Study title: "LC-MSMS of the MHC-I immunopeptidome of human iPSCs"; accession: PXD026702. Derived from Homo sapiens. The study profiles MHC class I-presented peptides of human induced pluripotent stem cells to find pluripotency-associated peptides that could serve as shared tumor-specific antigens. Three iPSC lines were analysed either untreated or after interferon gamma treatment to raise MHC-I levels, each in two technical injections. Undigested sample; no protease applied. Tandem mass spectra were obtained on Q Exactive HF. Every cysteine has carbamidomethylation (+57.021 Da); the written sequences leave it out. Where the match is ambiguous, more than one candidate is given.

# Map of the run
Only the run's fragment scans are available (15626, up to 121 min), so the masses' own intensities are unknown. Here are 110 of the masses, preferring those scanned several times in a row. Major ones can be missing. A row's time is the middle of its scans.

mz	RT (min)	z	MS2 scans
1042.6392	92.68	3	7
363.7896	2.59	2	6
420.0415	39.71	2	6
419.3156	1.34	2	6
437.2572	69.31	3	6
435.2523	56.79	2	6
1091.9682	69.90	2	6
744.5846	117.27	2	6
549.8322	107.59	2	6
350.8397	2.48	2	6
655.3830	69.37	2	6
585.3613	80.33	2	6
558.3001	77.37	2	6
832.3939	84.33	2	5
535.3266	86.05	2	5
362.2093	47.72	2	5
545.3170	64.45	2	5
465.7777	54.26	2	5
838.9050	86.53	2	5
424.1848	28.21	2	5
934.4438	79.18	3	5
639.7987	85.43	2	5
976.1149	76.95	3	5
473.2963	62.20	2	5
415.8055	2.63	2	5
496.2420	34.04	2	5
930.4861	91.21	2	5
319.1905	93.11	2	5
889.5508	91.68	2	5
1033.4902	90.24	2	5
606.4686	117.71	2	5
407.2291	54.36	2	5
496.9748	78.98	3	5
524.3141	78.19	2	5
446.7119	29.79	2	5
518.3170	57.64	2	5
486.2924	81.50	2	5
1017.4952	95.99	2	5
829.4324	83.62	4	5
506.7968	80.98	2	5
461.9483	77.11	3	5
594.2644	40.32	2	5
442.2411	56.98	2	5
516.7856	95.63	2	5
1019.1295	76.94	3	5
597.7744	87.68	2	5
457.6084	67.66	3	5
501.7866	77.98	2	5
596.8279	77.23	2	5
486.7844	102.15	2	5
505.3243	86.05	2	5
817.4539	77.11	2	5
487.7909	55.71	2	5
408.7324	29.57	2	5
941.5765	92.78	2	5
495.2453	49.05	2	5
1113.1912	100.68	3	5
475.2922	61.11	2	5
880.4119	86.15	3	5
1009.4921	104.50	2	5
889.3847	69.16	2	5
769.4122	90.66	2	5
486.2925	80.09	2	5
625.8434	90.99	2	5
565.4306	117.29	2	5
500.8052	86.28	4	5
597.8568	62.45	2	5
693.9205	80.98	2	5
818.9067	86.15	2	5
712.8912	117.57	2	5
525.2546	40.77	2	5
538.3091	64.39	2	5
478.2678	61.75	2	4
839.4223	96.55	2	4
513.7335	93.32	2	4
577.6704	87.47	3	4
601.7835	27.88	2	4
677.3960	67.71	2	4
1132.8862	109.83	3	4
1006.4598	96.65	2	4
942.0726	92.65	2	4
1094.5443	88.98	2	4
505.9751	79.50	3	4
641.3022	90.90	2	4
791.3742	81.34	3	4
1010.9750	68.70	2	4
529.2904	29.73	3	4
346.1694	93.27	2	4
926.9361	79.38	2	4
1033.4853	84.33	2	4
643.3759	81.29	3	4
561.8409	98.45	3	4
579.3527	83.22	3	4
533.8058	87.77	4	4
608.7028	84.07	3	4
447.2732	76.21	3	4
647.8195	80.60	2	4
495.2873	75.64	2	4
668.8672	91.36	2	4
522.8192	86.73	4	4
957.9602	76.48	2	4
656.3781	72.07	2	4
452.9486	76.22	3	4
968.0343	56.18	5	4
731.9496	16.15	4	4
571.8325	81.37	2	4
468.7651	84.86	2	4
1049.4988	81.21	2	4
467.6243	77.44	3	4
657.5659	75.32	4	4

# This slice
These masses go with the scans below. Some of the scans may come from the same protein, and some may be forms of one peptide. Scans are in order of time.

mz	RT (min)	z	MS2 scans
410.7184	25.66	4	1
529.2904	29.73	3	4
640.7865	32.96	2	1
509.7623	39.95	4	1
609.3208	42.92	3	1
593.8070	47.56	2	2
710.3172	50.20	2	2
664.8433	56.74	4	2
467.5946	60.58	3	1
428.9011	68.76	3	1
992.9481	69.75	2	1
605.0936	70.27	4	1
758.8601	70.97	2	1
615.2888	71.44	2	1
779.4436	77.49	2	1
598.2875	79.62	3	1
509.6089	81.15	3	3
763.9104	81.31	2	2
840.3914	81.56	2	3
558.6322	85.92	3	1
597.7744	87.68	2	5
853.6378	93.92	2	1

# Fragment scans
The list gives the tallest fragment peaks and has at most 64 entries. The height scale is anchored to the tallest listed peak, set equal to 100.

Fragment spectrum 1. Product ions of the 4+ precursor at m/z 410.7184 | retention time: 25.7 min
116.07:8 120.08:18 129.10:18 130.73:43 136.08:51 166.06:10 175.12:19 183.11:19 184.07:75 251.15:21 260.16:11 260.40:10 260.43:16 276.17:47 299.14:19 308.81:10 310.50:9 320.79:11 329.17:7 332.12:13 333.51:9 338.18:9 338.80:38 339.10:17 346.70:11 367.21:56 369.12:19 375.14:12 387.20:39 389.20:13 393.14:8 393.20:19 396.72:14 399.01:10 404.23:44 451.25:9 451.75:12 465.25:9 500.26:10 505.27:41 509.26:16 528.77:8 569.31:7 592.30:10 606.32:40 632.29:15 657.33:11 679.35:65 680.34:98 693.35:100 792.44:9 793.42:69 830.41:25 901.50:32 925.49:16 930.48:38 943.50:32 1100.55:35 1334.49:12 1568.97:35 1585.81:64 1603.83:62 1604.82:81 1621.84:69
Top candidate: QVRPTDLHSTTQTR
Confidence: 0.99
Also possible: none in contention
Explained peaks: 175.12 y1, 251.15 internal-LH, 276.17 y2, 338.18 internal-LHS, 367.21 b3-NH3, 387.20 y10+++, 396.72 b7-H2O++, 404.23 y3, 465.25 b8-H2O++, 505.27 y4, 509.26 b9-NH3++, 606.32 y5, 679.35 b6-H2O, 680.34 b6-NH3, 693.35 y6, 792.44 b7-H2O, 793.42 b7-NH3, 830.41 y7, 925.49 y8-H2O, 930.48 b8-NH3, 943.50 y8

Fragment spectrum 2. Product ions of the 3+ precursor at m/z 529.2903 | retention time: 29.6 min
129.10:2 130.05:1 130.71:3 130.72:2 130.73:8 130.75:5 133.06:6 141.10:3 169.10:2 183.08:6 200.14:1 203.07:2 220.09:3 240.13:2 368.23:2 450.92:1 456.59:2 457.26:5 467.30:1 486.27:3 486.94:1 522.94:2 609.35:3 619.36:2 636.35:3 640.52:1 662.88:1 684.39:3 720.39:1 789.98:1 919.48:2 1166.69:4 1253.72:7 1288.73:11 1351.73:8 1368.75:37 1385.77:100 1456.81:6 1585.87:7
Top candidate: no confident match

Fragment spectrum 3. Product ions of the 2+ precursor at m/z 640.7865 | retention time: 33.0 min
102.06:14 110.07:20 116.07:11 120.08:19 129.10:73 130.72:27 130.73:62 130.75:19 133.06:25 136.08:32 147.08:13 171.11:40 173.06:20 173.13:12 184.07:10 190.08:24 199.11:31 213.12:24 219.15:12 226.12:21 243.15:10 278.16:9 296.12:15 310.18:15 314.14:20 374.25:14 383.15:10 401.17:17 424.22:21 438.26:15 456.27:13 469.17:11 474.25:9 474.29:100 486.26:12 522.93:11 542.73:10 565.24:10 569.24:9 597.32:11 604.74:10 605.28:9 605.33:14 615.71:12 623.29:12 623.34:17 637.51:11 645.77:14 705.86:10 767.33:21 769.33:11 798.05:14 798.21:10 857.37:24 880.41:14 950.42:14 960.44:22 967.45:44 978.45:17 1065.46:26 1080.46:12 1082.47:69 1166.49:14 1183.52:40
Top candidate: TPDSLSPETYGN
Confidence: 0.95
Also possible: none in contention
Explained peaks: 102.06 imm. E, 133.06 y1, 136.08 imm. Y, 171.11 a2, 173.06 y2-NH3, 190.08 y2, 199.11 b2, 296.12 b3-H2O, 314.14 b3, 383.15 b4-H2O, 401.17 b4, 767.33 y7, 880.41 y8, 950.42 y9-NH3, 967.45 y9, 1065.46 y10-NH3, 1082.47 y10

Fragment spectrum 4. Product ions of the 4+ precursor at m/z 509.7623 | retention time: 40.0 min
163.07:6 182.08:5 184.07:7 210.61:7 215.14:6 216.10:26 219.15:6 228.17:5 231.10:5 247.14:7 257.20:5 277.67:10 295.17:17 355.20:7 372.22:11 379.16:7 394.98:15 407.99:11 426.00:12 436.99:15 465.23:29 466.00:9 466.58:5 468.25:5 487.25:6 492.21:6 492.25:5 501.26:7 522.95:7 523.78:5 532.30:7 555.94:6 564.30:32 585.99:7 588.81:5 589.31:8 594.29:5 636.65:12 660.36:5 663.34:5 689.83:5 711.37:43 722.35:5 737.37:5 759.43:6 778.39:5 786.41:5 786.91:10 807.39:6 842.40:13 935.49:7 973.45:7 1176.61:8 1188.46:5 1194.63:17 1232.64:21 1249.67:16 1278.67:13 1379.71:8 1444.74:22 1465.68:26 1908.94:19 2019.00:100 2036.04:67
Top candidate: KKDAKSNYKMMFVKSSGS
Confidence: 0.99
Also possible: none in contention
Explained peaks: 163.07 y2, 257.20 b2, 277.67 b5-NH3++, 355.20 b9+++, 372.22 b3, 465.23 y5, 468.25 b8++, 523.78 b9-NH3++, 532.30 b9++, 564.30 y6, 588.81 b10-H2O++, 589.31 b10-NH3++, 636.65 y17+++, 663.34 b11++, 689.83 y12++, 711.37 y7, 786.41 b13++, 842.40 y8, 935.49 b8, 973.45 y9, 1176.61 b10-H2O, 1194.63 b10, 1465.68 y13, 2036.04 precursor

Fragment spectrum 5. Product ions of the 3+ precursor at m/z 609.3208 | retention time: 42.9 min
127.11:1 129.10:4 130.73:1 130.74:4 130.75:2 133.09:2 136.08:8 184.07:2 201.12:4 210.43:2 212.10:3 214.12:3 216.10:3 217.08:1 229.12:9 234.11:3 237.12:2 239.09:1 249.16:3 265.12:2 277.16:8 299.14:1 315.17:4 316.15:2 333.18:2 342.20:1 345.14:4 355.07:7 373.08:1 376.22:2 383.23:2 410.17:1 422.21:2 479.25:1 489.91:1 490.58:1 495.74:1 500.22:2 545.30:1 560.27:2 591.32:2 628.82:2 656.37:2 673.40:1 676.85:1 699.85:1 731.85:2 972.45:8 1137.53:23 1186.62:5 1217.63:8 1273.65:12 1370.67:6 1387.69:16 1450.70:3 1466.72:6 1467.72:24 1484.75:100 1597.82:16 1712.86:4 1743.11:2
Top candidate: LDLPNSGGEAQAKKLGNN
Confidence: 0.90
Also possible: none in contention
Explained peaks: 201.12 a2, 212.10 internal-PN, 229.12 b2, 299.14 internal-PNS, 342.20 b3, 545.30 y5, 628.82 y13-NH3++, 656.37 y6-NH3, 673.40 y6, 1186.62 y12, 1273.65 y13, 1370.67 y14-NH3, 1387.69 y14, 1467.72 y15-NH3, 1484.75 y15, 1597.82 y16, 1712.86 y17

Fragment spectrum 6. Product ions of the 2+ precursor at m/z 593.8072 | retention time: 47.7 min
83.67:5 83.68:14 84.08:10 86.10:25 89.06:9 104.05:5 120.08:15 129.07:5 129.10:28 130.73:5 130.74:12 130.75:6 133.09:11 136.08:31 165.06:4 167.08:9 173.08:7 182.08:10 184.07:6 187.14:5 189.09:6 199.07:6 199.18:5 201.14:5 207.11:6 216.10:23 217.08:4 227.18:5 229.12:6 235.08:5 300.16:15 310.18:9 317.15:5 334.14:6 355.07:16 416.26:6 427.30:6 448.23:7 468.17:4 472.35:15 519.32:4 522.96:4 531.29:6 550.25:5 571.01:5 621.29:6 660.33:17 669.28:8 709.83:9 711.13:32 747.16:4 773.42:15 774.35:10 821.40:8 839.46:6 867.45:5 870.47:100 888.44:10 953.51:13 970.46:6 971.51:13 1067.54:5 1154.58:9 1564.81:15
Top candidate: TNTPLEDQLR
Confidence: 0.99
Also possible: none in contention
Explained peaks: 86.10 imm. L/I, 199.07 b2-NH3, 216.10 b2, 317.15 b3, 416.26 y3, 531.29 y4, 660.33 y5, 773.42 y6, 870.47 y7, 953.51 y8-H2O, 971.51 y8, 1067.54 y9-H2O

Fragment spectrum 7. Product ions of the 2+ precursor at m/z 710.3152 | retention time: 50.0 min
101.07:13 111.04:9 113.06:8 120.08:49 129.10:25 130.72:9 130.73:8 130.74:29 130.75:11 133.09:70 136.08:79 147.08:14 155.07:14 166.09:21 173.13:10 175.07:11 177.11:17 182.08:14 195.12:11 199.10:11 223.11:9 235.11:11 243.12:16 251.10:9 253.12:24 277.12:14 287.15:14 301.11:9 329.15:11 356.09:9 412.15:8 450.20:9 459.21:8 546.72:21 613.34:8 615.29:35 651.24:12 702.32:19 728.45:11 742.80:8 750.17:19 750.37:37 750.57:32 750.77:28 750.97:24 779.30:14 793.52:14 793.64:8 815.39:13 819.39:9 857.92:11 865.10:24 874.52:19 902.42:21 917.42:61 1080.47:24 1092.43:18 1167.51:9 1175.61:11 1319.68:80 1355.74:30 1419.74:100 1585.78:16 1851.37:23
Top candidate: M(+15.99)RDPVSSQYSSF
Confidence: 0.99
Also possible: none in contention
Explained peaks: 101.07 imm. Q, 120.08 imm. F, 136.08 imm. Y, 166.09 y1, 235.11 y2-H2O, 253.12 y2, 450.20 b8-H2O++, 459.21 b8++, 615.29 b5, 702.32 b6, 917.42 b8, 1080.47 b9, 1167.51 b10

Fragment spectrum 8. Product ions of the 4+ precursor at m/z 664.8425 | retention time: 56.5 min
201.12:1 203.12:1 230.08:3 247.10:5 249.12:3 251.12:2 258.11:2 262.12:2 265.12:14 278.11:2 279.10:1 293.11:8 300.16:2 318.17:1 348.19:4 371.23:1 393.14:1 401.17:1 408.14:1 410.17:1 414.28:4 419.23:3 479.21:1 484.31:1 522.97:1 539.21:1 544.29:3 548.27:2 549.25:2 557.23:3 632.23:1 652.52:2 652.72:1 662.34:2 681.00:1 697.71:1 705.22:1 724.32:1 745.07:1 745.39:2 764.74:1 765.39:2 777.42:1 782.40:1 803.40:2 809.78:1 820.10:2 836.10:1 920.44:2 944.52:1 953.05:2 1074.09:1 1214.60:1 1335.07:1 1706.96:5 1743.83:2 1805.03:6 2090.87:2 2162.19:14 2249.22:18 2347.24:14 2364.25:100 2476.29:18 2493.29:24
Top candidate: YEDSSGNVVNKKTYEDLKRQGLL
Confidence: 0.90
Also possible: none in contention
Explained peaks: 265.12 a2, 293.11 b2, 408.14 b3, 414.28 y7++, 1805.03 y15, 2162.19 y19, 2249.22 y20, 2347.24 y21-NH3, 2364.25 y21, 2476.29 y22-NH3, 2493.29 y22

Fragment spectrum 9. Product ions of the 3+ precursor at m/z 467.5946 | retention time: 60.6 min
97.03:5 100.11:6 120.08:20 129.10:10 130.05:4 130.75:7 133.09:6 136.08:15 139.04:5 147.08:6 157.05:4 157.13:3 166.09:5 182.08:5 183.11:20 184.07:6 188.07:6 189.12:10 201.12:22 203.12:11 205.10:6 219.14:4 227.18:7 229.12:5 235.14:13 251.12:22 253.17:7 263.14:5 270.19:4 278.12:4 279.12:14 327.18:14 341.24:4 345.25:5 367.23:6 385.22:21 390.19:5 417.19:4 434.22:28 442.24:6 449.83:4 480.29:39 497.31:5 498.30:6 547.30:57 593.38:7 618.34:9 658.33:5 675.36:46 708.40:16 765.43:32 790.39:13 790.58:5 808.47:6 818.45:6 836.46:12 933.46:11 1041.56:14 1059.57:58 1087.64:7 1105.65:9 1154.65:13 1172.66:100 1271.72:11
Top candidate: EVIRLDGAIRMQ
Confidence: 0.99
Also possible: none in contention
Explained peaks: 130.05 y1-NH3, 147.08 y1, 201.12 a2, 229.12 b2, 270.19 internal-IR, 278.12 y2, 385.22 internal-RLD, 417.19 y3-NH3, 434.22 y3, 442.24 internal-RLDG, 480.29 b4-H2O, 498.30 b4, 547.30 y4, 593.38 b5-H2O, 618.34 y5, 675.36 y6, 708.40 b6-H2O, 765.43 b7-H2O, 790.39 y7, 836.46 b8-H2O, 1041.56 y9-H2O, 1059.57 y9, 1105.65 b10-H2O, 1154.65 y10-H2O, 1172.66 y10, 1271.72 y11

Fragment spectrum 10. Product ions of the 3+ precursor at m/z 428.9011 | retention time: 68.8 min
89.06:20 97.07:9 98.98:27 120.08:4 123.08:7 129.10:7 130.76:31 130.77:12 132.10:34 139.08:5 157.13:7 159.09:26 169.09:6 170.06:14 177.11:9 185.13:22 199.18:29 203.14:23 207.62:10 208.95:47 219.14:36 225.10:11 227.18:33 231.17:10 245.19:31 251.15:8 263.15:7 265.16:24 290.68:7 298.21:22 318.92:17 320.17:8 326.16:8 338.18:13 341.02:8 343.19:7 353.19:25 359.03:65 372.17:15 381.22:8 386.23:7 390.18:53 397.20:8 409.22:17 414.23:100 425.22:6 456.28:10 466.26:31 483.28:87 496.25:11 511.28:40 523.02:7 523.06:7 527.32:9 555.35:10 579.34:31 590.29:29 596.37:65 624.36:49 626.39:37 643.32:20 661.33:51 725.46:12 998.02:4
Top candidate: WRAPIASIHSF
Confidence: 0.99
Also possible: none in contention
Explained peaks: 120.08 imm. F, 159.09 imm. W, 207.62 b3++, 320.17 internal-SIH-H2O, 326.16 b2-NH3, 338.18 internal-SIH, 343.19 b2, 372.17 y3-H2O, 386.23 a3, 390.18 y3, 397.20 b3-NH3, 409.22 internal-ASIH, 414.23 b3, 425.22 internal-SIHS, 483.28 a4, 511.28 b4, 590.29 y5, 596.37 a5, 624.36 b5, 643.32 y6-H2O, 661.33 y6

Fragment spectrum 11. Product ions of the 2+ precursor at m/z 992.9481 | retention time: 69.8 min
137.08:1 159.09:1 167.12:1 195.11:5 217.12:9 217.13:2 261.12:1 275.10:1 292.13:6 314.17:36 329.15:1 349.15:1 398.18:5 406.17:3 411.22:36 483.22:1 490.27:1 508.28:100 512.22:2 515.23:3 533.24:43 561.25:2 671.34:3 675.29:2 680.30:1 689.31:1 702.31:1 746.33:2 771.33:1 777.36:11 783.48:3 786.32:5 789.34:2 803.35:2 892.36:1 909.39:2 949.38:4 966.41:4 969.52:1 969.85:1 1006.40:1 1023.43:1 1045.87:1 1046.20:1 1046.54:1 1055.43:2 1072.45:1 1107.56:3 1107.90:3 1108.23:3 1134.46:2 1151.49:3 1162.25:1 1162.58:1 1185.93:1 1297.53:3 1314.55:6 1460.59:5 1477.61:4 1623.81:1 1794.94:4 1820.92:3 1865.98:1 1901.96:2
Top candidate: YQNPWNYGQYYPPPPT
Confidence: 0.99
Also possible: none in contention
Explained peaks: 159.09 imm. W, 167.12 internal-PP-CO, 195.11 internal-PP, 217.12 y2, 261.12 internal-YP, 275.10 b2-NH3, 292.13 b2, 314.17 y3, 349.15 internal-YGQ, 398.18 internal-NPW, 406.17 b3, 411.22 y4, 490.27 y5-H2O, 508.28 y5, 512.22 internal-NPWN, 561.25 internal-PWNY, 671.34 y6, 689.31 b5, 746.33 internal-PWNYGQ, 786.32 b6-NH3, 803.35 b6, 949.38 b7-NH3, 966.41 b7, 1006.40 b8-NH3, 1023.43 b8, 1134.46 b9-NH3, 1151.49 b9, 1297.53 b10-NH3, 1314.55 b10, 1460.59 b11-NH3, 1477.61 b11

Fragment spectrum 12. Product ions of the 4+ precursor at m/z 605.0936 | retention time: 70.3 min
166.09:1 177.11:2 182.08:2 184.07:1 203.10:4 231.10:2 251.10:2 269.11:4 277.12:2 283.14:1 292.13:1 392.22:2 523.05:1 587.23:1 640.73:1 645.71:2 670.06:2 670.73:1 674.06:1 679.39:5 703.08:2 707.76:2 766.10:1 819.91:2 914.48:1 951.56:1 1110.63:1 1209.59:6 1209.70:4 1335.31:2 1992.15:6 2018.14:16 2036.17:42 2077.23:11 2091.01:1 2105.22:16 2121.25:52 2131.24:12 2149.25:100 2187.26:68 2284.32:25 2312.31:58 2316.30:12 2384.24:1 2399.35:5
Top candidate: TEGLERVLLVRGGGREVITIYS
Confidence: 0.90
Also possible: none in contention
Explained peaks: 203.10 a2, 231.10 b2, 251.10 y2-H2O, 269.11 y2, 645.71 b18+++, 679.39 b19+++, 2018.14 b19-H2O, 2036.17 b19, 2121.25 a20, 2131.24 b20-H2O, 2149.25 b20, 2187.26 y20, 2284.32 a21, 2312.31 b21, 2316.30 y21

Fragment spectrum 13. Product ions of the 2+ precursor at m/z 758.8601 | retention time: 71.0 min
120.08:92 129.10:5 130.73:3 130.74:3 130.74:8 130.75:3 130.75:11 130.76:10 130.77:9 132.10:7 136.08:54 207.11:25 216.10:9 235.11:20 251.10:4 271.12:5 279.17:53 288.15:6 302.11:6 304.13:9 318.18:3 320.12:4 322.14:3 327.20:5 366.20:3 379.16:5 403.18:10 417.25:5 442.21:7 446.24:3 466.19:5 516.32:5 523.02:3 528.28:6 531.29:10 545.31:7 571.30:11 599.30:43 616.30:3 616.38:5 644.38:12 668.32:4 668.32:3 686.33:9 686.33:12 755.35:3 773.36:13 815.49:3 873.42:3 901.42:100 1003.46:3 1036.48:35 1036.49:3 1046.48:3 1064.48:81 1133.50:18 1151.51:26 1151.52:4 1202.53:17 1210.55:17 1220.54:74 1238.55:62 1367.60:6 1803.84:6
Top candidate: MRDPVSSQYSSFL
Confidence: 0.99
Also possible: none in contention
Explained peaks: 120.08 imm. F, 132.10 y1, 136.08 imm. Y, 207.11 internal-SF-CO, 216.10 internal-SQ, 235.11 internal-SF, 251.10 internal-YS, 271.12 b2-NH3, 279.17 y2, 288.15 b2, 304.13 internal-SSF-H2O, 322.14 internal-SSF, 366.20 y3, 379.16 internal-SQY, 403.18 b3, 442.21 b8-H2O++, 466.19 internal-SSQY, 571.30 a5, 599.30 b5, 616.30 y5, 668.32 b6-H2O, 686.33 b6, 755.35 b7-H2O, 773.36 b7, 873.42 a8, 901.42 b8, 1036.49 a9, 1046.48 b9-H2O, 1064.48 b9, 1133.50 b10-H2O, 1151.51 b10, 1210.55 a11, 1220.54 b11-H2O, 1238.55 b11, 1367.60 b12-H2O

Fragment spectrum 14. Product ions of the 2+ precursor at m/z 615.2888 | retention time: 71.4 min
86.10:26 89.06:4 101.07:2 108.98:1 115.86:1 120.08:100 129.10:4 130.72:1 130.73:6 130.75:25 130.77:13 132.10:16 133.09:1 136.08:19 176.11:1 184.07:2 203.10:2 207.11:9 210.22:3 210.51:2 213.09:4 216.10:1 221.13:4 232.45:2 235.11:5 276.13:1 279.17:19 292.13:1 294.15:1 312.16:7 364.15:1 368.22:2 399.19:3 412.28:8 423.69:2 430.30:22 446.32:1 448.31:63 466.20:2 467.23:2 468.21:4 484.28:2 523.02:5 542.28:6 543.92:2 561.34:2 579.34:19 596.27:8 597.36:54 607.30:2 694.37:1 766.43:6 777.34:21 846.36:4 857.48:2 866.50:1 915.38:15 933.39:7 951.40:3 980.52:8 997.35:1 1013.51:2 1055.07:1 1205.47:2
Against scan 13, the neutral mass is about 287.14 Da lighter. Shared peaks include that scan's y1 and y2. Moved by the same mass: scan 13's b5 to 312.16 (b3 here), b6 to 399.19 (b4 here), b9 to 777.34 (b7 here), b11 to 951.40 (b9 here).
Top candidate: DPVSSQYSSFL
Confidence: 0.99
Also possible: none in contention
Explained peaks: 86.10 imm. L/I, 101.07 imm. Q, 120.08 imm. F, 132.10 y1, 136.08 imm. Y, 207.11 internal-SF-CO, 213.09 b2, 216.10 internal-SQ, 235.11 internal-SF, 279.17 y2, 292.13 internal-QY, 294.15 b3-H2O, 312.16 b3, 399.19 b4, 466.20 internal-SSQY, 468.21 b5-H2O, 596.27 b6-H2O, 777.34 b7, 846.36 b8-H2O, 933.39 b9-H2O, 951.40 b9

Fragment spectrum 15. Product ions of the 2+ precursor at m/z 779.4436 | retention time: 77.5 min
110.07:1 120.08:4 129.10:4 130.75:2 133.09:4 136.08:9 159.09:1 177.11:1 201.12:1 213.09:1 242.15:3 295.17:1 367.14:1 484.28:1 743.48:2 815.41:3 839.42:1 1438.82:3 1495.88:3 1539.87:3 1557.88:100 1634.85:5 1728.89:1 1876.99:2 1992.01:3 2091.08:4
Top candidate: unidentified

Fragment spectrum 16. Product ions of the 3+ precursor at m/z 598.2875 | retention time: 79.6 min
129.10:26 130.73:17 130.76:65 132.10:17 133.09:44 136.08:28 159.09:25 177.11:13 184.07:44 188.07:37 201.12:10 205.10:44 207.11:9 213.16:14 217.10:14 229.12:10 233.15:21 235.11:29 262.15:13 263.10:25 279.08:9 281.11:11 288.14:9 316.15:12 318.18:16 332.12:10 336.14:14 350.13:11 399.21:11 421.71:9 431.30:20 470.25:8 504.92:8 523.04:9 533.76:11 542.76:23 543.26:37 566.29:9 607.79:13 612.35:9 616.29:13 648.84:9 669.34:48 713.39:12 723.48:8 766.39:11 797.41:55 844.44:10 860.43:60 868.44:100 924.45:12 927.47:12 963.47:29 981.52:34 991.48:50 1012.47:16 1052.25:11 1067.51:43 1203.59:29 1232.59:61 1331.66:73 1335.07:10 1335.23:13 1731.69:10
Top candidate: FDSFSDLLAQAQAHSR
Confidence: 0.90
Also possible: none in contention
Explained peaks: 235.11 a2, 262.15 y2, 263.10 b2, 316.15 internal-SDL, 332.12 b3-H2O, 350.13 b3, 399.21 y3, 470.25 y4, 648.84 y12++, 669.34 y6, 797.41 y7, 868.44 y8, 981.52 y9

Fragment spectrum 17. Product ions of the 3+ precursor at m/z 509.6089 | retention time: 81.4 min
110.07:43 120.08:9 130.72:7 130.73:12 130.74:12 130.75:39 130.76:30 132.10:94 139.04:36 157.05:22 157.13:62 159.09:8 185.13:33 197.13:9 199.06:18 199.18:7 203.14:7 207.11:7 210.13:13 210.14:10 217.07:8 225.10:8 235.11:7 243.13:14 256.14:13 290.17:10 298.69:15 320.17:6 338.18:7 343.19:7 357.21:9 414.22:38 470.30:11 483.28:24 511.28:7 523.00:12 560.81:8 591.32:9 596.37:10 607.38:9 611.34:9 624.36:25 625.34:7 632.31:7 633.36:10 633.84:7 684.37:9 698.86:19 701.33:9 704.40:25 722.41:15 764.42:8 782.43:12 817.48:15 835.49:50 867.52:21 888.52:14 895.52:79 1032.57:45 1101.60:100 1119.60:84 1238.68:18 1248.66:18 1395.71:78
Compared with scan 10, the neutral mass is about 242.12 Da heavier. Recurring here: scan 10's b2, b3, b4 and b5. Shifted by that mass: scan 10's y3 to 632.31 (y5 here).
Top candidate: WRAPIASIHSFEL
Confidence: 0.99
Also possible: none in contention
Explained peaks: 110.07 imm. H, 120.08 imm. F, 132.10 y1, 157.13 internal-IA-CO, 159.09 imm. W, 185.13 internal-IA, 207.11 internal-SF-CO, 225.10 internal-HS, 235.11 internal-SF, 243.13 y2-H2O, 256.14 b4++, 320.17 internal-SIH-H2O, 338.18 internal-SIH, 343.19 b2, 414.22 b3, 483.28 a4, 511.28 b4, 596.37 a5, 624.36 b5, 632.31 y5, 633.84 b11++, 764.42 b7-H2O, 782.43 b7, 867.52 a8, 895.52 b8, 1032.57 b9, 1101.60 b10-H2O, 1119.60 b10, 1248.66 b11-H2O, 1395.71 b12

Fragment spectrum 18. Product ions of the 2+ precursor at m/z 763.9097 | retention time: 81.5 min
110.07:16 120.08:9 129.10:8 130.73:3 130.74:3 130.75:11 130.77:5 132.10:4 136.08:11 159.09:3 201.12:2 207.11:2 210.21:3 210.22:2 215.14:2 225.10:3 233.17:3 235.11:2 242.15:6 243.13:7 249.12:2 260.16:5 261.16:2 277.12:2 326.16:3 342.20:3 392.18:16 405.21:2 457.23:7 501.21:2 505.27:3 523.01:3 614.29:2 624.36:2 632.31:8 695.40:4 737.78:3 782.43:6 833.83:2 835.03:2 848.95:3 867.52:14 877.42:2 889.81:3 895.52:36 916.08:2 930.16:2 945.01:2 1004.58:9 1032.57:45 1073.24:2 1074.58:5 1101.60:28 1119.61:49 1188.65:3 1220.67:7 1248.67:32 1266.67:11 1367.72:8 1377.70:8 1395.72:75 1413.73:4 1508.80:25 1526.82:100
The same neutral mass as scan 17, in a different charge state and at about the same time. Recurring here: that scan's b5, b7, b8, b9, b10, b12, y1 and y5.
Top candidate: WRAPIASIHSFEL
Confidence: 0.99
Also possible: none in contention
Explained peaks: 110.07 imm. H, 120.08 imm. F, 132.10 y1, 159.09 imm. W, 201.12 internal-SI, 207.11 internal-SF-CO, 225.10 internal-HS, 235.11 internal-SF, 243.13 y2-H2O, 249.12 internal-FE-CO, 277.12 internal-FE, 326.16 b2-NH3, 501.21 internal-HSFE, 614.29 y5-H2O, 624.36 b5, 632.31 y5, 695.40 b6, 782.43 b7, 867.52 a8, 895.52 b8, 1004.58 a9, 1032.57 b9, 1101.60 b10-H2O, 1119.61 b10, 1248.67 b11-H2O, 1266.67 b11, 1367.72 a12, 1377.70 b12-H2O, 1395.72 b12, 1526.82 precursor

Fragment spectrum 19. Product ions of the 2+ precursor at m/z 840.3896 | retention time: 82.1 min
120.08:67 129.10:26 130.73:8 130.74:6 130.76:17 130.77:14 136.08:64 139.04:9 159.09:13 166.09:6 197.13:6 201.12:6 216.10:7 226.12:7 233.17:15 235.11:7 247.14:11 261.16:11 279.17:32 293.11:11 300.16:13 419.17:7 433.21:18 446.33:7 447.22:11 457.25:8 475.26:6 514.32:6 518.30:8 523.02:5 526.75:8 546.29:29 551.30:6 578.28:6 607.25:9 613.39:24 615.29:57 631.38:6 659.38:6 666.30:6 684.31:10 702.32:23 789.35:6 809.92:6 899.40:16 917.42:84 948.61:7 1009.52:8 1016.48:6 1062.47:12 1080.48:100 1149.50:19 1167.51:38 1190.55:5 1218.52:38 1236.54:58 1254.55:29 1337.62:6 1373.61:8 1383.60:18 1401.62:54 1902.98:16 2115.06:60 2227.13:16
Compared with scan 7, the neutral mass is about 260.15 Da heavier. Recurring here: scan 7's b5, b6, b8, b9, b10 and y1.
Top candidate: M(+15.99)RDPVSSQYSSFLF
Confidence: 0.99
Also possible: none in contention
Explained peaks: 120.08 imm. F, 136.08 imm. Y, 166.09 y1, 197.13 internal-PV, 216.10 internal-SQ, 235.11 internal-SF, 261.16 y2-H2O, 279.17 y2, 419.17 b3, 551.30 b5-CH4SO, 615.29 b5, 684.31 b6-H2O, 702.32 b6, 789.35 b7, 899.40 b8-H2O, 917.42 b8, 1016.48 b9-CH4SO, 1062.47 b9-H2O, 1080.48 b9, 1149.50 b10-H2O, 1167.51 b10, 1190.55 b11-CH4SO, 1236.54 b11-H2O, 1254.55 b11, 1337.62 b12-CH4SO, 1373.61 a12, 1383.60 b12-H2O, 1401.62 b12

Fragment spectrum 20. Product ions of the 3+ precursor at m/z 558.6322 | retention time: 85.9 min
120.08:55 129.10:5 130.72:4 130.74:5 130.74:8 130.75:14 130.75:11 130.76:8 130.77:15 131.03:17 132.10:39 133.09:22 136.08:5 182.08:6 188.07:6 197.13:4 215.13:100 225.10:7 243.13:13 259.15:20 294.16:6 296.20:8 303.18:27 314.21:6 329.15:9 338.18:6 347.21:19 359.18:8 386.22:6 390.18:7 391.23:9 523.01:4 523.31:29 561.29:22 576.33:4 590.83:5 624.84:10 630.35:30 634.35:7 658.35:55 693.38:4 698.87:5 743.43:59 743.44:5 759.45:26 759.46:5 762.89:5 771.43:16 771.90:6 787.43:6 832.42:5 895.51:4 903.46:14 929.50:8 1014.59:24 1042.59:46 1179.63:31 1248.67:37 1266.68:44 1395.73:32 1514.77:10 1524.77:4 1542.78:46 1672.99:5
Compared with scan 17, this peptide measures about 147.07 Da heavier. The peaks in common include that scan's y1. Moved by the same mass: that scan's b3 to 561.29 (b4 here), b4 to 658.35 (b5 here), b5 to 771.43 (b6 here), b7 to 929.50 (b8 here), b8 to 1042.59 (b9 here).
Top candidate: FWRAPIASIHSFEL
Confidence: 0.99
Also possible: none in contention
Explained peaks: 120.08 imm. F, 132.10 y1, 225.10 internal-HS, 243.13 y2-H2O, 338.18 internal-SIH, 386.22 b6++, 561.29 b4, 624.84 b11-H2O++, 630.35 a5, 658.35 b5, 743.44 a6, 762.89 b13-H2O++, 771.43 b6, 771.90 b13++, 832.42 y7, 903.46 y8, 929.50 b8, 1014.59 a9, 1042.59 b9, 1179.63 b10, 1248.67 b11-H2O, 1266.68 b11, 1395.73 b12-H2O, 1524.77 b13-H2O, 1542.78 b13

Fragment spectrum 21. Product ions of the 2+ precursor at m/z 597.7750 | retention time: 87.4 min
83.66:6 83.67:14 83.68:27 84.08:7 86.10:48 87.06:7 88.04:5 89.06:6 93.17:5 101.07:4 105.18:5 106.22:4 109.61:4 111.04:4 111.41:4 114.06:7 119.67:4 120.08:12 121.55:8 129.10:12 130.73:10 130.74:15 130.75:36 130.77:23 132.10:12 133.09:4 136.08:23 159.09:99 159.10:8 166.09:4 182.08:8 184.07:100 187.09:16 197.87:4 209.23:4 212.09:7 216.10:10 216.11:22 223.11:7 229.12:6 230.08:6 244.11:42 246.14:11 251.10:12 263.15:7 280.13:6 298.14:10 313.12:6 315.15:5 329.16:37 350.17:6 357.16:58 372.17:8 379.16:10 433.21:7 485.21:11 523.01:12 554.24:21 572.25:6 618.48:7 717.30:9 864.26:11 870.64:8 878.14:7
Top candidate: (+42.01)-AGWQSYVDNL
Confidence: 0.99
Also possible: none in contention
Explained peaks: 86.10 imm. L/I, 87.06 imm. N, 88.04 imm. D, 101.07 imm. Q, 114.06 b1, 132.10 y1, 136.08 imm. Y, 159.09 imm. W, 229.12 y2-NH3, 246.14 y2, 329.16 a3, 350.17 internal-SYV, 357.16 b3, 372.17 internal-GWQ, 379.16 internal-QSY, 485.21 b4, 554.24 b5-H2O, 572.25 b5, 717.30 b6-H2O

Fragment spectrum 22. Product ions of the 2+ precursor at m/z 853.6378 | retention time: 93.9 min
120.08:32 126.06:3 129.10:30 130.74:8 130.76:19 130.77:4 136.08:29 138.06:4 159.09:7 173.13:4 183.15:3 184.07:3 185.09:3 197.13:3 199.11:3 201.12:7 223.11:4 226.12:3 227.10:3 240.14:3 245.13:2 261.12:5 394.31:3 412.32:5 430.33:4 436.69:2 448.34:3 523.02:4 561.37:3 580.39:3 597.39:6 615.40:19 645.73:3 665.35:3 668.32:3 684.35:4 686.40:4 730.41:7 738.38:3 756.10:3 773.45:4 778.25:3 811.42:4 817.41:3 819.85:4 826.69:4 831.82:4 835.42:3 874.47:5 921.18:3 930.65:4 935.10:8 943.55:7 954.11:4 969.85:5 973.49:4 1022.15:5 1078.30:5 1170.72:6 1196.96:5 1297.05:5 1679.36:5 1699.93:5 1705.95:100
Top candidate: no confident match

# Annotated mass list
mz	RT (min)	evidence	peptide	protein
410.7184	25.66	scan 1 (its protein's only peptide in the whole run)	QVRPTDLHSTTQTR	CYP2S1 (rests on one peptide)
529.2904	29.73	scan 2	unknown	-
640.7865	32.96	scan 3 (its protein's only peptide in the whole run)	TPDSLSPETYGN	HOOK2 (rests on one peptide)
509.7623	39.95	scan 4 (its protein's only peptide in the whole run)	KKDAKSNYKMMFVKSSGS	SMAP (rests on one peptide)
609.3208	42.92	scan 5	LDLPNSGGEAQAKKLGNN	HSD17B10
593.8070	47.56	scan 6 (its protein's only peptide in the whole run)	TNTPLEDQLR	UBA1 (rests on one peptide)
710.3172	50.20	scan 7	M(+15.99)RDPVSSQYSSF	MLLT11
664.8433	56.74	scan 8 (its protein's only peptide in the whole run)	YEDSSGNVVNKKTYEDLKRQGLL	SF3A3 (rests on one peptide)
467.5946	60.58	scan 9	EVIRLDGAIRMQ	HSD17B10
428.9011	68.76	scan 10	WRAPIASIHSF	MLLT11
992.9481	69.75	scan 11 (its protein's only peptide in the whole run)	YQNPWNYGQYYPPPPT	PRPF39 (rests on one peptide)
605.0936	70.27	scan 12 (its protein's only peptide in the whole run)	TEGLERVLLVRGGGREVITIYS	SLC12A4 (rests on one peptide)
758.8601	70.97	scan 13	MRDPVSSQYSSFL	MLLT11
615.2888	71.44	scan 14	DPVSSQYSSFL	MLLT11
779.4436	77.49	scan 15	unknown	-
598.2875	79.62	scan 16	FDSFSDLLAQAQAHSR	PRR12
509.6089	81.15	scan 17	WRAPIASIHSFEL	MLLT11
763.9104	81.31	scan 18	WRAPIASIHSFEL	MLLT11
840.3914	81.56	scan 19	M(+15.99)RDPVSSQYSSFLF	MLLT11
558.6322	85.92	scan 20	FWRAPIASIHSFEL	MLLT11
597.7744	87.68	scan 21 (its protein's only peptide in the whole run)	(+42.01)-AGWQSYVDNL	PFN2 (rests on one peptide)
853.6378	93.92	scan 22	unknown	-

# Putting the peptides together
- Scans 5 and 9: 2 peptides of 3-hydroxyacyl-CoA dehydrogenase type-2 (HSD17B10, Q99714). These scans cover residues 40-57 and 249-260 of its 261 residues.
- Scans 7, 10, 13, 14, 17, 18, 19 and 20: 7 peptides of Protein AF1q (MLLT11, Q13015). These scans cover residues 1-14 and 74-87 of its 90 residues.